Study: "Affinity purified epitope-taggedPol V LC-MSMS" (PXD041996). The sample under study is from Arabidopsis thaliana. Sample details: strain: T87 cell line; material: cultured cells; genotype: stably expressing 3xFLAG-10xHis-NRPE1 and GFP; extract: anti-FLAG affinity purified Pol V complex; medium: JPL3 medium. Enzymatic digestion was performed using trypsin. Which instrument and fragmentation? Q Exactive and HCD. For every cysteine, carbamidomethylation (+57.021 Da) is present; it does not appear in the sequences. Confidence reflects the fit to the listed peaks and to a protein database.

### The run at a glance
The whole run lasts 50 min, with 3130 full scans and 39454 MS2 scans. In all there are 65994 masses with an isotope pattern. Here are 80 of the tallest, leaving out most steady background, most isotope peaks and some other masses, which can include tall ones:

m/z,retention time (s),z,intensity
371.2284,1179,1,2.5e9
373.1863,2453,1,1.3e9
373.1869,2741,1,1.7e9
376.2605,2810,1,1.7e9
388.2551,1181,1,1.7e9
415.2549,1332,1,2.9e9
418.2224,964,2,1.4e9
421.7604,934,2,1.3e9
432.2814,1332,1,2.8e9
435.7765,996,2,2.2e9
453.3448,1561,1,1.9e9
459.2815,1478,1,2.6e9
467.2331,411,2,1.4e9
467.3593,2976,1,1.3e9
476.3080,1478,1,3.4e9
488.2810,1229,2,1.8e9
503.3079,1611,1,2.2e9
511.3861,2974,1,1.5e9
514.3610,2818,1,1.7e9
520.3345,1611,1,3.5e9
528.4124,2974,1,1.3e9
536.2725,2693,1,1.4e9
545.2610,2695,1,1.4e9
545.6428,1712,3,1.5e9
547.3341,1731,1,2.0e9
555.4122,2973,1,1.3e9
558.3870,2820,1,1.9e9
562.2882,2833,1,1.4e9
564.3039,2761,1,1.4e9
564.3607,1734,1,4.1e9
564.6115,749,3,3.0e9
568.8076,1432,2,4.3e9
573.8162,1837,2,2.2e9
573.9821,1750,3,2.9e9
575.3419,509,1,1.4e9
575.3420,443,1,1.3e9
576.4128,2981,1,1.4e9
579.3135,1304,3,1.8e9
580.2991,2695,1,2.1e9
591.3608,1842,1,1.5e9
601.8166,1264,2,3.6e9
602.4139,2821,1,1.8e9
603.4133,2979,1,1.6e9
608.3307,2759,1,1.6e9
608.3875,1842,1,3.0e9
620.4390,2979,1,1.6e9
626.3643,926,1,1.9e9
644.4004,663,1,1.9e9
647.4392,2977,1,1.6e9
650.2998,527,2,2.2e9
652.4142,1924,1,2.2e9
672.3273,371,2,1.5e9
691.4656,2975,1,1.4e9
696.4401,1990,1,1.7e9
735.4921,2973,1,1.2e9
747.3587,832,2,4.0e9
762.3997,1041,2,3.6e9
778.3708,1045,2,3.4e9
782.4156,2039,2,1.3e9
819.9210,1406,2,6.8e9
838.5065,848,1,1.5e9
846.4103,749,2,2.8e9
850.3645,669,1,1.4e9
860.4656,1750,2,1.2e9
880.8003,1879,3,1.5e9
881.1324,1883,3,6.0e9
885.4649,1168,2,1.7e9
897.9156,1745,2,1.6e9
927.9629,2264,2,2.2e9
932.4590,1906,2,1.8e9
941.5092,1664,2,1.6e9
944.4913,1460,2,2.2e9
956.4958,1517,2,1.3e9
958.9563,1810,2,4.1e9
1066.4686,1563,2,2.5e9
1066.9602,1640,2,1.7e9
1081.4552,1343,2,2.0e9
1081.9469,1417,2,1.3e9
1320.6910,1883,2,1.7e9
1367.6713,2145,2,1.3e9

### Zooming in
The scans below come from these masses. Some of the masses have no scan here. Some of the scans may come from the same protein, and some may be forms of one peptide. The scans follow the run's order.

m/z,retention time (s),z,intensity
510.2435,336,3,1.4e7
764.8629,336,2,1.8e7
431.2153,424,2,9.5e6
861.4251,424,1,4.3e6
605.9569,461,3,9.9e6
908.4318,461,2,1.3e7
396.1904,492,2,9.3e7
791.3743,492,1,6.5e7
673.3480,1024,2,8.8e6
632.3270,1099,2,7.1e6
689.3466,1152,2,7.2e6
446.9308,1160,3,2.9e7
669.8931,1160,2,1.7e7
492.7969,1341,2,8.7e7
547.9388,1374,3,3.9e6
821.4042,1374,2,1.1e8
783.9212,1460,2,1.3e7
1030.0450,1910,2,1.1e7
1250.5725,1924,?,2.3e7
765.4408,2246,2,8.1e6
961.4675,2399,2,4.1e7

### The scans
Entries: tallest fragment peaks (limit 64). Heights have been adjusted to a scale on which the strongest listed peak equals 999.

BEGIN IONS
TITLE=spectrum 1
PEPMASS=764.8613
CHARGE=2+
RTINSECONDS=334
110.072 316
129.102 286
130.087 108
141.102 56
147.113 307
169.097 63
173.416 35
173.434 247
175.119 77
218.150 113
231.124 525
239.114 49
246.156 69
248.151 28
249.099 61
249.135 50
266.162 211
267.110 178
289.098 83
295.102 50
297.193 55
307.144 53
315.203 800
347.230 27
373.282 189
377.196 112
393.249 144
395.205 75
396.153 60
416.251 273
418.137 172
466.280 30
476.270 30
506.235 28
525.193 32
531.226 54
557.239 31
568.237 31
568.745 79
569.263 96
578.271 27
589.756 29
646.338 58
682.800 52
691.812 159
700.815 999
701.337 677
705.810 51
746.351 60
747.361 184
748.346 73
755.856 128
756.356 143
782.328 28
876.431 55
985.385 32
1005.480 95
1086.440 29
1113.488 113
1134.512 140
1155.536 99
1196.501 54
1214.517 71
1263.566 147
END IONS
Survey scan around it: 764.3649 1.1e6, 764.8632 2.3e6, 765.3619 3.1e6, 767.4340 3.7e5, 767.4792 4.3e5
Rank 1: KHEEEETTETPAK [almost certain, 99%]
Protein: Probable nucleolar protein 5-2 (NOP5-2, Q9MAB3)
Explained peaks:
imm H 110.072
y1-H2O+ 129.102
y1-NH3+ 130.087
internal-PA-CO 141.102
y1+ 147.113
internal-PA 169.097
y2+ 218.150
internal-HE-CO 239.114
b2-H2O+ 248.151
internal-HE-H2O 249.099
b2-NH3+ 249.135
b2+ 266.162
internal-HE 267.110
y3-H2O+ 297.193
y3+ 315.203
b3-H2O+ 377.196
b3+ 395.205
internal-HEE 396.153
y4+ 416.251
b4-H2O+ 506.235
internal-HEEE 525.193
b9++ 557.239
y6+ 646.338
b12-H2O++ 682.800
b12++ 691.812
y12++ 700.815
prec-H2O++ 755.856
prec-NH3++ 756.356
b6+ 782.328
y8+ 876.431
y9+ 1005.480
y10+ 1134.512
b10-H2O+ 1196.501
b10+ 1214.517
y11+ 1263.566

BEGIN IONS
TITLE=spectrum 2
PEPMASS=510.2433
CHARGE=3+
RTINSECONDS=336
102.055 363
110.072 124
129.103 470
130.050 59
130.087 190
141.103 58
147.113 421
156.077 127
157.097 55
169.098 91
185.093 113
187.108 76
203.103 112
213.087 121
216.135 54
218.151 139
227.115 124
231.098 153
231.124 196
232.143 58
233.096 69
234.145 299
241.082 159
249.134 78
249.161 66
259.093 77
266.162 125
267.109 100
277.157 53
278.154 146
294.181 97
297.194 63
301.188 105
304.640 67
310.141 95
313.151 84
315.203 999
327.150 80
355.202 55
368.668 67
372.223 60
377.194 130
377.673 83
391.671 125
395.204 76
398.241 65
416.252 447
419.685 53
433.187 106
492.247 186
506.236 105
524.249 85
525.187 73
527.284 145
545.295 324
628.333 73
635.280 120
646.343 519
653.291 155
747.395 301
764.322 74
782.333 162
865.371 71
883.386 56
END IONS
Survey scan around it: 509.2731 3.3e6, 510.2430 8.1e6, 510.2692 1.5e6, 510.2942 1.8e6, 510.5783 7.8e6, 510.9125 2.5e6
The same neutral mass as scan 1, at another charge and at about the same time. The peaks in common include scan 1's b2+, b3+, b6+, y1+, y2+, y3+, y4+ and y6+.
Rank 1: KHEEEETTETPAK [almost certain, 99%]
Protein: Probable nucleolar protein 5-2 (NOP5-2, Q9MAB3)
Explained peaks:
imm E 102.055
imm H 110.072
y1-H2O+ 129.103
y1-NH3+ 130.087
internal-PA-CO 141.103
y1+ 147.113
internal-PA 169.098
internal-TT-H2O 185.093
internal-TT 203.103
internal-ET-H2O 213.087
y2+ 218.151
internal-ET 231.098
internal-EE-H2O 241.082
b2-NH3+ 249.134
internal-EE 259.093
b2+ 266.162
internal-HE 267.109
y3-H2O+ 297.194
y3+ 315.203
b5++ 327.150
b3-H2O+ 377.194
b6++ 391.671
b3+ 395.204
y4-H2O+ 398.241
y4+ 416.252
b7-H2O++ 433.187
b4-H2O+ 506.236
b4+ 524.249
y5-H2O+ 527.284
y5+ 545.295
y6-H2O+ 628.333
b5-H2O+ 635.280
y6+ 646.343
b5+ 653.291
y7+ 747.395
b6-H2O+ 764.322
b6+ 782.333
b7-H2O+ 865.371
b7+ 883.386

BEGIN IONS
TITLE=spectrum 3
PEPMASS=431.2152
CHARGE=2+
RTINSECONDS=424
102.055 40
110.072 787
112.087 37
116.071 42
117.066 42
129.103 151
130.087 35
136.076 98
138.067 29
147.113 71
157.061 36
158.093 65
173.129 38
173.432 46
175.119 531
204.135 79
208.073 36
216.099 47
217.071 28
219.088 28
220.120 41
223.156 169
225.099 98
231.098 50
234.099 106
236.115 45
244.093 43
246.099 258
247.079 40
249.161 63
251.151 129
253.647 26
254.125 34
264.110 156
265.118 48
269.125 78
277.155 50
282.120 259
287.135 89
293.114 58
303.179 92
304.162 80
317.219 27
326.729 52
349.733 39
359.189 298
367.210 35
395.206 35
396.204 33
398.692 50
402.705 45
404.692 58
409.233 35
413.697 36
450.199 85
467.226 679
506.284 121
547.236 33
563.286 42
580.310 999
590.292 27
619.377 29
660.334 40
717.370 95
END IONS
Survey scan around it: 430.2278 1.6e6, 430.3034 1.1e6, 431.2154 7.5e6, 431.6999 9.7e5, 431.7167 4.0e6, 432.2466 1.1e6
Rank 1: GSHLYER [almost certain, 99%]
Protein: Probable carbohydrate esterase At4g34215 (At4g34215, Q8L9J9)
Explained peaks:
imm E 102.055
imm H 110.072
imm R-NH3 112.087
a2+ 117.066
imm Y 136.076
y1-NH3+ 158.093
y1+ 175.119
internal-HL-CO 223.156
internal-SH 225.099
internal-LY-CO 249.161
internal-HL 251.151
a3+ 254.125
b3-H2O+ 264.110
internal-YE-CO 265.118
internal-LY 277.155
b3+ 282.120
y2-NH3+ 287.135
internal-YE 293.114
y2+ 304.162
y5++ 359.189
a4+ 367.210
b4+ 395.206
y6++ 402.705
y3-NH3+ 450.199
y3+ 467.226
y4-NH3+ 563.286
y4+ 580.310
y5+ 717.370

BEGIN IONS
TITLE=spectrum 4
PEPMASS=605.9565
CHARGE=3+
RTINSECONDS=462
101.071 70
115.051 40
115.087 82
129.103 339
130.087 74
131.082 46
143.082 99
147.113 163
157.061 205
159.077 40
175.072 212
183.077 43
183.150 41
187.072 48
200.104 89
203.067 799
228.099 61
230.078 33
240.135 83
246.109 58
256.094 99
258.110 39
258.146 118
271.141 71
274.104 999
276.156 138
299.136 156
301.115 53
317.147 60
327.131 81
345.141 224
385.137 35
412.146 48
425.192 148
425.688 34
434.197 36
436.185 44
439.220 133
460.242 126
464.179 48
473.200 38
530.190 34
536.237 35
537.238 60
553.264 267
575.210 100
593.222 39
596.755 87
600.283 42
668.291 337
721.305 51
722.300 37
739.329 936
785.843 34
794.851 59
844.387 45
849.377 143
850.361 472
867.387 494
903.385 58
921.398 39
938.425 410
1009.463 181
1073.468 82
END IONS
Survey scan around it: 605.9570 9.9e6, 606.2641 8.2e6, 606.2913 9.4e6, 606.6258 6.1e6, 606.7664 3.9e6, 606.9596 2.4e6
Rank 1: KVEEEKPEEEEPSEK [highly likely, 90%]
Protein: Probable nucleolar protein 5-2 (NOP5-2, Q9MAB3)
Explained peaks:
y1-H2O+ 129.103
y1-NH3+ 130.087
y1+ 147.113
y2-H2O+ 258.146
y2+ 276.156
y4+ 460.242
y9++ 537.238
prec-NH3+++ 600.283
y13-H2O++ 785.843
y13++ 794.851
y14++ 844.387
y9+ 1073.468

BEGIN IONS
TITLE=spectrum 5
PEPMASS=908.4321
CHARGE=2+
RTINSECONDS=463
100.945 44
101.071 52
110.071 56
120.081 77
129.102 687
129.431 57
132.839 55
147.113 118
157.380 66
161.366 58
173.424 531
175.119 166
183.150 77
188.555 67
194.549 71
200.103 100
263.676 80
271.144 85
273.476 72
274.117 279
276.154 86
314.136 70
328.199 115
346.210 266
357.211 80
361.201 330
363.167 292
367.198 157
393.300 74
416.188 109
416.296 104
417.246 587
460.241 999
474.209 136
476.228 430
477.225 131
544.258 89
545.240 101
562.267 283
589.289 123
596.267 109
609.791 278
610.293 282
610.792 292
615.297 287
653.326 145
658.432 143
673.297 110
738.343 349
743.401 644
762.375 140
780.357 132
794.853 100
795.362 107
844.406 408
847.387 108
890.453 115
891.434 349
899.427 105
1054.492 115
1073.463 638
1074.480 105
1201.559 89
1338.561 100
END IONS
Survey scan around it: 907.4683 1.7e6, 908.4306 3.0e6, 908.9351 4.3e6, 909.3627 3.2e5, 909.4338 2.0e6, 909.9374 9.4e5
The same neutral mass as scan 4, at another charge and at about the same time. Shared peaks include scan 4's y1+, y2+, y4+, y9+ and y13++.
Rank 1: KVEEEKPEEEEPSEK [almost certain, 99%]
Protein: Probable nucleolar protein 5-2 (NOP5-2, Q9MAB3)
Explained peaks:
y1-H2O+ 129.102
y1+ 147.113
y2+ 276.154
internal-EPS 314.136
b3+ 357.211
y4+ 460.241
y5+ 589.289
b5+ 615.297
b6+ 743.401
y13++ 794.853
y13++ 13C 795.362
prec-H2O++ 899.427
y9+ 1073.463
y10+ 1201.559

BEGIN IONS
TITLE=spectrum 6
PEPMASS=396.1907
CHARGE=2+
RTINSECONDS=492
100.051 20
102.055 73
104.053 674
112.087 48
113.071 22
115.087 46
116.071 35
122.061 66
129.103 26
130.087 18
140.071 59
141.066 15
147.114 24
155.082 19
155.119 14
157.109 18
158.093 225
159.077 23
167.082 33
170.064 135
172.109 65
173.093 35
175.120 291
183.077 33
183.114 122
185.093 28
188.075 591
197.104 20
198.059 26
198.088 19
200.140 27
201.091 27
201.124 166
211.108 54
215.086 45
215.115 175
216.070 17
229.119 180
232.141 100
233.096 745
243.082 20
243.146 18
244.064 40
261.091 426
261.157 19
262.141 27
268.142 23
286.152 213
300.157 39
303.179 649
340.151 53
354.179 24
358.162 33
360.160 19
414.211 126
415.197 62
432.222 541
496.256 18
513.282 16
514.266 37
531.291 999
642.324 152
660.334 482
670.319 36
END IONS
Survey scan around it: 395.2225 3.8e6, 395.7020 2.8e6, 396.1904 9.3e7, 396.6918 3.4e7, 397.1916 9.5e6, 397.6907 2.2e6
Rank 1: MEVEAGR [almost certain, 99%]
Protein: Serine/arginine-rich splicing factor RS41 (RS41, P92966)
Explained peaks:
imm E 102.055
imm M 104.053
imm R-NH3 112.087
y1-H2O+ 157.109
y1-NH3+ 158.093
y1+ 175.120
internal-EV-CO 201.124
internal-EV-H2O 211.108
y2-NH3+ 215.115
internal-EV 229.119
y2+ 232.141
a2+ 233.096
b2-H2O+ 243.082
b2+ 261.091
y3-NH3+ 286.152
internal-VEA 300.157
y3+ 303.179
internal-EVE-H2O 340.151
internal-EVE 358.162
b3+ 360.160
y4-H2O+ 414.211
y4-NH3+ 415.197
y4+ 432.222
y5-H2O+ 513.282
y5-NH3+ 514.266
y5+ 531.291
y6-H2O+ 642.324
y6+ 660.334

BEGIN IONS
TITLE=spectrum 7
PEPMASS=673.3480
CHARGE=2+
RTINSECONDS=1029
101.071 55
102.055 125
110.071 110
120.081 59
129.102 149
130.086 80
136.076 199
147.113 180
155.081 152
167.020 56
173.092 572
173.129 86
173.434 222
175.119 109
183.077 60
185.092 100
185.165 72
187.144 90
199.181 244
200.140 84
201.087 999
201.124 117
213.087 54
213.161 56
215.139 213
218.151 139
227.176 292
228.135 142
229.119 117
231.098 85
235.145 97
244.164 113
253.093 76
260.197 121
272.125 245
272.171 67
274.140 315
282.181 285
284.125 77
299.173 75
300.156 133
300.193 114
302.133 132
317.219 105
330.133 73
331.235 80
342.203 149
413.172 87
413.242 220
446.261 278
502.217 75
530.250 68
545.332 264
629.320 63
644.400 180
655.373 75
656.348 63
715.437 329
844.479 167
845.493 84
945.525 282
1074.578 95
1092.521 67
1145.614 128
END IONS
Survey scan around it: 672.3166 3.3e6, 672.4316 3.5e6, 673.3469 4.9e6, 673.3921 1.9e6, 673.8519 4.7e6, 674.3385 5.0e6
Rank 1: AEAETEAVVEVAK [almost certain, 99%]
Protein: Probable nucleolar protein 5-2 (NOP5-2, Q9MAB3)
Explained peaks:
imm E 102.055
y1-H2O+ 129.102
y1-NH3+ 130.086
y1+ 147.113
a2+ 173.092
b2-H2O+ 183.077
y2-H2O+ 200.140
b2+ 201.087
y2-NH3+ 201.124
internal-ET-H2O 213.087
y2+ 218.151
internal-VE 229.119
internal-ET 231.098
b3+ 272.125
internal-AET-H2O 284.125
internal-EAV 300.156
y3-NH3+ 300.193
internal-AET 302.133
y3+ 317.219
internal-EAE 330.133
y4+ 446.261
b5+ 502.217
y5+ 545.332
y12-NH3++ 629.320
y6+ 644.400
y7+ 715.437
y8+ 844.479
y9+ 945.525
y10+ 1074.578
y11+ 1145.614

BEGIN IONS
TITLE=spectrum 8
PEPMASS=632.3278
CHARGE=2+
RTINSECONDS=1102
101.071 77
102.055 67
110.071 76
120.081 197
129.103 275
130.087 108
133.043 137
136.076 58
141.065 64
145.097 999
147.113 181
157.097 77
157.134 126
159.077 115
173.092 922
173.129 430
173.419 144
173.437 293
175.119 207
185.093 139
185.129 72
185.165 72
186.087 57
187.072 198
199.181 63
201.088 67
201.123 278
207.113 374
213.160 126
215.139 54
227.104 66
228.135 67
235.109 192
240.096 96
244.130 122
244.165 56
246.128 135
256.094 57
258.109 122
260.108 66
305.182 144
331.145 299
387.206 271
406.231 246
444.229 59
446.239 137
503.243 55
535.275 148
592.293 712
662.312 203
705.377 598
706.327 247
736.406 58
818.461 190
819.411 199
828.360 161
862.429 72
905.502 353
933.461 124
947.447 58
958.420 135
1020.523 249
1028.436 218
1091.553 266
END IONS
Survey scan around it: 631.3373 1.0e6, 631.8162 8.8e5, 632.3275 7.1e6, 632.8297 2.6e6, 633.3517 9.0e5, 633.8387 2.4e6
Rank 1: TAADSLLGETSAK [almost certain, 99%]
Protein: Probable nucleolar protein 5-2 (NOP5-2, Q9MAB3)
Explained peaks:
imm E 102.055
y1-H2O+ 129.103
y1-NH3+ 130.087
internal-SA-H2O 141.065
a2+ 145.097
y1+ 147.113
internal-SA 159.077
b2+ 173.092
internal-AD 187.072
y2-NH3+ 201.123
b3+ 244.130
internal-AAD 258.109
y3+ 305.182
y4+ 406.231
y5+ 535.275
y6+ 592.293
y7+ 705.377
y8+ 818.461
y9+ 905.502
y10+ 1020.523
y11+ 1091.553

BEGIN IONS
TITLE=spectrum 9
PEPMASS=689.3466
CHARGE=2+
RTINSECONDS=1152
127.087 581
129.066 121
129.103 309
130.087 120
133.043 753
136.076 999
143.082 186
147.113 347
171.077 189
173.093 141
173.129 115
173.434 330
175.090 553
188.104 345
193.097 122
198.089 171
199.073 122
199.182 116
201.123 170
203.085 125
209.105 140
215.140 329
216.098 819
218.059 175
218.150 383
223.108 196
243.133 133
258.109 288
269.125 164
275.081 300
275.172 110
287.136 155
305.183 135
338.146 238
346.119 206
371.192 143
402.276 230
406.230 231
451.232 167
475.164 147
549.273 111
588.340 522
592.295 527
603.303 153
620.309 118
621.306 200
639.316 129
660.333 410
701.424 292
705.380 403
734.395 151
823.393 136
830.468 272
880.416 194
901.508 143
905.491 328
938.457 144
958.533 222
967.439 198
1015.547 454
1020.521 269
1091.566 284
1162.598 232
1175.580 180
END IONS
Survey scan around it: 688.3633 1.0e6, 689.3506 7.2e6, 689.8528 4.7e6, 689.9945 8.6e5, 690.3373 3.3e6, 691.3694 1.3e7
Compared with scan 8, the neutral mass is about 114.04 Da heavier. Recurring here: that scan's y1+, y3+, y4+, y6+, y7+, y9+, y10+ and y11+. Moved by the same mass: scan 8's b2+ to 287.136 (b3+ here).
Rank 1: NTAADSLLGETSAK [almost certain, 99%]
Protein: Probable nucleolar protein 5-2 (NOP5-2, Q9MAB3)
Explained peaks:
y1-H2O+ 129.103
y1-NH3+ 130.087
y1+ 147.113
a2+ 188.104
b2-H2O+ 198.089
b2-NH3+ 199.073
y2-NH3+ 201.123
b2+ 216.098
y2+ 218.150
internal-AAD 258.109
b3-H2O+ 269.125
b3+ 287.136
y3+ 305.183
y4+ 406.230
y6+ 592.295
y7+ 705.380
y9+ 905.491
y10+ 1020.521
y11+ 1091.566
y12+ 1162.598

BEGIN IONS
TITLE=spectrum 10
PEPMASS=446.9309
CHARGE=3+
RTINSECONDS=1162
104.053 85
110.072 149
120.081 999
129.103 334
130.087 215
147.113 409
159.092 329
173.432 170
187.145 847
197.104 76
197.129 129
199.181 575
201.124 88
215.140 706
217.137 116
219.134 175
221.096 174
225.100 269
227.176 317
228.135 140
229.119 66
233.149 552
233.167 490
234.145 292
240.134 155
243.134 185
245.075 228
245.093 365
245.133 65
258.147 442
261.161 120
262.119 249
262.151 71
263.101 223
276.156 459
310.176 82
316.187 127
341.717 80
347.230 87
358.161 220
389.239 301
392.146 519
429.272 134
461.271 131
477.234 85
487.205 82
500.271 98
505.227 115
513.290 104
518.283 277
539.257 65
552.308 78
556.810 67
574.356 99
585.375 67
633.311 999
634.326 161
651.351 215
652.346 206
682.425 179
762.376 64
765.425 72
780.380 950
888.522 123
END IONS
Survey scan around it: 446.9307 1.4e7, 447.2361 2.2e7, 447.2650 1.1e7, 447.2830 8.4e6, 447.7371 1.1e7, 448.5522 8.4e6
Rank 1: LISHGGSLLNLSK [almost certain, 99%]
Protein: Probable nucleolar protein 5-2 (NOP5-2, Q9MAB3)
Explained peaks:
imm H 110.072
y1-H2O+ 129.103
y1-NH3+ 130.087
y1+ 147.113
a2+ 199.181
b2+ 227.176
y2+ 234.145
y3+ 347.230
y4+ 461.271
y10++ 513.290
y11++ 556.810
y5+ 574.356
b7-H2O+ 634.326
b7+ 652.346
b8+ 765.425
y9+ 888.522

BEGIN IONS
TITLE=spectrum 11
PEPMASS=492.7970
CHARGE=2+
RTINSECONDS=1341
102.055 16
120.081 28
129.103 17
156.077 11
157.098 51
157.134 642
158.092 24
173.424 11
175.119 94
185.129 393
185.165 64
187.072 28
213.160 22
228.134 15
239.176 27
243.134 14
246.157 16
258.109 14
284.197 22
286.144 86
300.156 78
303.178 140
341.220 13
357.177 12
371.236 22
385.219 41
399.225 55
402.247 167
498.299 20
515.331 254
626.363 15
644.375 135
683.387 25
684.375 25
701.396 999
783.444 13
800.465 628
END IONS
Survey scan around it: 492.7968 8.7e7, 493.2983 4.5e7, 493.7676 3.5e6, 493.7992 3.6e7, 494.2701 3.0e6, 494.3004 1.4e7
Rank 1: ALVGELVGAR [almost certain, 99%]
Protein: Probable nucleolar protein 5-2 (NOP5-2, Q9MAB3) (or a close relative)
Explained peaks:
imm E 102.055
internal-VG-CO 129.103
internal-VG 157.098
a2+ 157.134
y1-NH3+ 158.092
y1+ 175.119
b2+ 185.129
internal-LV-CO 185.165
internal-GE 187.072
internal-LV 213.160
internal-VGA 228.134
internal-EL 243.134
y2+ 246.157
b3+ 284.197
internal-GEL 300.156
y3+ 303.178
b4+ 341.220
y4-NH3+ 385.219
internal-LVGE 399.225
y4+ 402.247
y5+ 515.331
y6-H2O+ 626.363
y6+ 644.375
y7-H2O+ 683.387
y7-NH3+ 684.375
y7+ 701.396
y8-NH3+ 783.444
y8+ 800.465

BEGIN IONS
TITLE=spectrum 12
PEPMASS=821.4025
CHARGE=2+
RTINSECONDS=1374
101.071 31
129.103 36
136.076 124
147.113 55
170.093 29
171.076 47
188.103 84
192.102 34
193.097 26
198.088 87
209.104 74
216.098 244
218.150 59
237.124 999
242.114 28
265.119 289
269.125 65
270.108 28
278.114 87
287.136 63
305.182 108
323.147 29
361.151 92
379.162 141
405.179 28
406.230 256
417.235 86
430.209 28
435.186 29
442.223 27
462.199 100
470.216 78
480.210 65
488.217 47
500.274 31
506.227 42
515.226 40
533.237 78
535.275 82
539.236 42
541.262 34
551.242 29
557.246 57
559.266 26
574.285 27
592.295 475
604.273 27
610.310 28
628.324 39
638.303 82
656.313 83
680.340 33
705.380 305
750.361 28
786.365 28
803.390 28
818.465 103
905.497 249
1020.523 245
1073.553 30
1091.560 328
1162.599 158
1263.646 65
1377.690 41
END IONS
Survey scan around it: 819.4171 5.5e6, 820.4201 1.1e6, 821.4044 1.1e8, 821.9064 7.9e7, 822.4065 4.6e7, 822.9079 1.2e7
Against scan 9, this peptide measures about 264.11 Da heavier. The peaks in common include that scan's y3+, y4+, y6+, y7+, y9+, y10+, y11+ and y12+. Moved by the same mass: that scan's b2+ to 480.210 (b4+ here), b3+ to 551.242 (b5+ here).
Rank 1: TYNTAADSLLGETSAK [almost certain, 99%]
Protein: Probable nucleolar protein 5-2 (NOP5-2, Q9MAB3)
Explained peaks:
y1-H2O+ 129.103
imm Y 136.076
y1+ 147.113
internal-NT-CO 188.103
internal-NT-H2O 198.088
internal-NT 216.098
y2+ 218.150
a2+ 237.124
b2+ 265.119
internal-NTA-H2O 269.125
internal-YN 278.114
internal-NTA 287.136
y3+ 305.182
b3-H2O+ 361.151
b3+ 379.162
y4+ 406.230
b4-H2O+ 462.199
b4+ 480.210
b5-H2O+ 533.237
y5+ 535.275
b5+ 551.242
y6-H2O+ 574.285
y6+ 592.295
b6-H2O+ 604.273
y14-H2O++ 680.340
y7+ 705.380
y8+ 818.465
y9+ 905.497
y10+ 1020.523
y11-H2O+ 1073.553
y11+ 1091.560
y12+ 1162.599
y13+ 1263.646
y14+ 1377.690

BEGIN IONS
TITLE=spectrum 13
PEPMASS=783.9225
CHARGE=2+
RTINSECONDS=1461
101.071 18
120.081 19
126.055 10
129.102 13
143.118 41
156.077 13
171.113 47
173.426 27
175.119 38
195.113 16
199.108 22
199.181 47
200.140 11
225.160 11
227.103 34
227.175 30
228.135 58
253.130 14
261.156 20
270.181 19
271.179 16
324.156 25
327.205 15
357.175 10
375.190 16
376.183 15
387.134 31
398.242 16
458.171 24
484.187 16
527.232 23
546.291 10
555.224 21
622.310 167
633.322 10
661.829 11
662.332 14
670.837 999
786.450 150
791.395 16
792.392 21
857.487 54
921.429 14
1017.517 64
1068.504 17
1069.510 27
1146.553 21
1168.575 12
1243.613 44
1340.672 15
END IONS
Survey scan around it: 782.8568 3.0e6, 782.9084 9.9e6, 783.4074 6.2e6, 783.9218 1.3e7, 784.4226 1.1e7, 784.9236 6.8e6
Rank 1: ILPPECAPNSSILR [almost certain, 99%]
Protein: Probable carbohydrate esterase At4g34215 (At4g34215, Q8L9J9)
Explained peaks:
y1+ 175.119
internal-PP 195.113
internal-PE-CO 199.108
a2+ 199.181
internal-PE 227.103
b2+ 227.175
y2-NH3+ 271.179
internal-PPE 324.156
internal-PEC 387.134
internal-PECA 458.171
internal-PPEC 484.187
internal-PPECA 555.224
y11++ 622.310
y12-H2O++ 661.829
y12-H2O++ 13C 662.332
y12++ 670.837
y7+ 786.450
y8+ 857.487
y9+ 1017.517
y10+ 1146.553
y11+ 1243.613
y12+ 1340.672
Another precursor seems to contribute: AVVQVFEGTSGIDNK, 2+, precursor 782.41. Ions: b2+ 171.113, y2+ 261.156, b3+ 270.181, y3+ 376.183, b4+ 398.242, y5+ 546.291, y6+ 633.322, y8+ 791.395

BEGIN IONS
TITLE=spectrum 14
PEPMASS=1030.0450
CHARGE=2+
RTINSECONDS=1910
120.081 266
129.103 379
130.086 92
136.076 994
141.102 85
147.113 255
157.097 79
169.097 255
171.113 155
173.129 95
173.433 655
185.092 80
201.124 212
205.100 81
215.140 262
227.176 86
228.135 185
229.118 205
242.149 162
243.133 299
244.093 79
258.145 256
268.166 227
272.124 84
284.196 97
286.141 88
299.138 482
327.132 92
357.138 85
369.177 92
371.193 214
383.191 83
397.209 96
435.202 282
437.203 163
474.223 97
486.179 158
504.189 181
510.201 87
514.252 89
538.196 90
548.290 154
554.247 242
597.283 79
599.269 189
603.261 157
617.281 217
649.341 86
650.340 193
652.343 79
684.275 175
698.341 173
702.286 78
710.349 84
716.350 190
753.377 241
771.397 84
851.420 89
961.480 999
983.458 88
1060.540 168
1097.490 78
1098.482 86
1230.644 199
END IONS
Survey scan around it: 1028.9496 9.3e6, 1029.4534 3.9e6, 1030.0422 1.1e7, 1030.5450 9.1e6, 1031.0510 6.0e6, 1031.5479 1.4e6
Rank 1: LETDSAVIGLVPCASGGTAIK [highly likely, 90%]
Protein: Probable carbohydrate esterase At4g34215 (At4g34215, Q8L9J9)
Explained peaks:
y1-H2O+ 129.103
y1-NH3+ 130.086
y1+ 147.113
a2+ 215.140
b2+ 243.133
internal-SAV 258.145
internal-AVI 284.196
b6-H2O+ 599.269
b6+ 617.281
b7-H2O+ 698.341
b7+ 716.350
y10+ 961.480
y11+ 1060.540
y13+ 1230.644

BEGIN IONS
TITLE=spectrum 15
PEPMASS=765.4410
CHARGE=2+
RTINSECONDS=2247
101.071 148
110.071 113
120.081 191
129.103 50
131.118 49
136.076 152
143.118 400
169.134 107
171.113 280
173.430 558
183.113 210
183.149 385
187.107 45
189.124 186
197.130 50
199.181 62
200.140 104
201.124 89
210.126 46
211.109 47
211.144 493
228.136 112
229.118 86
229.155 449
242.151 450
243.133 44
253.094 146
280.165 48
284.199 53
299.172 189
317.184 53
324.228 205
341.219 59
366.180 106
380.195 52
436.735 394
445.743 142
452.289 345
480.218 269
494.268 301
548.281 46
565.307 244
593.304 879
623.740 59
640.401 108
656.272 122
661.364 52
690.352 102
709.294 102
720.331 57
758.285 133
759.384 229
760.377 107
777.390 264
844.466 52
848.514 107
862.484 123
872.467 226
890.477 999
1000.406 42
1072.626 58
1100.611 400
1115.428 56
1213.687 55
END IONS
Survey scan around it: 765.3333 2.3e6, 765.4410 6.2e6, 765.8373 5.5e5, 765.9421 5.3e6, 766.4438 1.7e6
Rank 1: HDLNLPSLPIIQVA [almost certain, 99%]
Protein: Probable carbohydrate esterase At4g34215 (At4g34215, Q8L9J9)
Explained peaks:
imm Q 101.071
imm H 110.071
y2-H2O+ 171.113
internal-SL-H2O 183.113
internal-LP-CO 183.149
y2+ 189.124
internal-LN-CO 200.140
internal-SL 201.124
internal-LP 211.144
internal-LN 228.136
internal-DL 229.118
internal-IQ 242.151
b2+ 253.094
y3-H2O+ 299.172
y3+ 317.184
internal-LPI 324.228
internal-LNL 341.219
b3+ 366.180
b7-H2O++ 380.195
b8-H2O++ 436.735
b8++ 445.743
internal-PIIQ 452.289
b4+ 480.218
b9++ 494.268
a5+ 565.307
b5+ 593.304
y6+ 640.401
b6+ 690.352
b7-H2O+ 759.384
b7-NH3+ 760.377
b7+ 777.390
a8+ 862.484
b8-H2O+ 872.467
b8+ 890.477
b10+ 1100.611
b11+ 1213.687

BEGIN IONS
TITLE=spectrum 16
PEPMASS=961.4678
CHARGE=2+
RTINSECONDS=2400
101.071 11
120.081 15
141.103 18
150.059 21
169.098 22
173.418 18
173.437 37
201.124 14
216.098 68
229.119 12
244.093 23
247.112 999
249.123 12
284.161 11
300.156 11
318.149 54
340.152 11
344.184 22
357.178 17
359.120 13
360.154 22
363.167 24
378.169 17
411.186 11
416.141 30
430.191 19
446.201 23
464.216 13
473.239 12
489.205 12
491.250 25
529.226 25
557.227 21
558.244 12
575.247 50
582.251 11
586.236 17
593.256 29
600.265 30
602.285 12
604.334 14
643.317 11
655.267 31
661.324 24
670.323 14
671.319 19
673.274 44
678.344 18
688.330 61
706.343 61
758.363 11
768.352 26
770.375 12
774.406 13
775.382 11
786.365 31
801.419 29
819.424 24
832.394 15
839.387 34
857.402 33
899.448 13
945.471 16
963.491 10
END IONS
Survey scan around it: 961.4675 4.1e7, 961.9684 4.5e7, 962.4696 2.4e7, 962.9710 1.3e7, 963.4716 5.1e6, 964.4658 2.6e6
Rank 1: SQFTELISGLGDQDLAPM [almost certain, 99%]
Protein: Probable nucleolar protein 5-2 (NOP5-2, Q9MAB3)
Explained peaks:
imm Q 101.071
imm F 120.081
internal-AP-CO 141.103
y1+ 150.059
internal-AP 169.098
internal-IS 201.124
b2+ 216.098
internal-DL 229.119
internal-DQ 244.093
y2+ 247.112
internal-FT 249.123
internal-DLA 300.156
y3+ 318.149
internal-TEL 344.184
internal-QDL 357.178
internal-DQD 359.120
internal-FTE-H2O 360.154
b3+ 363.167
internal-FTE 378.169
internal-GDQD 416.141
b4-H2O+ 446.201
b4+ 464.216
internal-FTEL 491.250
b5-H2O+ 575.247
b5+ 593.256
a6+ 678.344
b6-H2O+ 688.330
b6+ 706.343
b7-H2O+ 801.419
b7+ 819.424
b9-H2O+ 945.471

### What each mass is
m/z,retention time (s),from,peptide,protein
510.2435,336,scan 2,KHEEEETTETPAK,NOP5-2
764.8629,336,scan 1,KHEEEETTETPAK,NOP5-2
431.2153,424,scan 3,GSHLYER,At4g34215
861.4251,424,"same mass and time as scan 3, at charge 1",GSHLYER,At4g34215
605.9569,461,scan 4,KVEEEKPEEEEPSEK,NOP5-2
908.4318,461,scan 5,KVEEEKPEEEEPSEK,NOP5-2
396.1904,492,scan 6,MEVEAGR,RS41
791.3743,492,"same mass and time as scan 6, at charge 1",MEVEAGR,RS41
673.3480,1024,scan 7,AEAETEAVVEVAK,NOP5-2
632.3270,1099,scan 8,TAADSLLGETSAK,NOP5-2
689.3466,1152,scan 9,NTAADSLLGETSAK,NOP5-2
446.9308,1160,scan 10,LISHGGSLLNLSK,NOP5-2
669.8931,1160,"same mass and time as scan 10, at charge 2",LISHGGSLLNLSK,NOP5-2
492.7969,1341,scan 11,ALVGELVGAR,NOP5-2 (or a close relative)
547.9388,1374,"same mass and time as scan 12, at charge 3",TYNTAADSLLGETSAK,NOP5-2
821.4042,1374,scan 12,TYNTAADSLLGETSAK,NOP5-2
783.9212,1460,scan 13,ILPPECAPNSSILR,At4g34215
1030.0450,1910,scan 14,LETDSAVIGLVPCASGGTAIK,At4g34215
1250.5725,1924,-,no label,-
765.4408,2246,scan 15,HDLNLPSLPIIQVA,At4g34215
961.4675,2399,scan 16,SQFTELISGLGDQDLAPM,NOP5-2

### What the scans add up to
- Scans 1, 2, 4, 5, 7, 8, 9, 10, 11, 12 and 16: 9 peptides of Probable nucleolar protein 5-2 (NOP5-2, Q9MAB3). These scans cover residues 120-137, 287-309, 435-450, 465-479, 485-497 and 508-520 of its 533 residues. 1 of the peptides could also come from a close relative.
- Scans 3, 13, 14 and 15: 4 peptides of Probable carbohydrate esterase At4g34215 (At4g34215, Q8L9J9). These scans cover residues 53-66, 106-126, 131-137 and 186-199 of its 260 residues.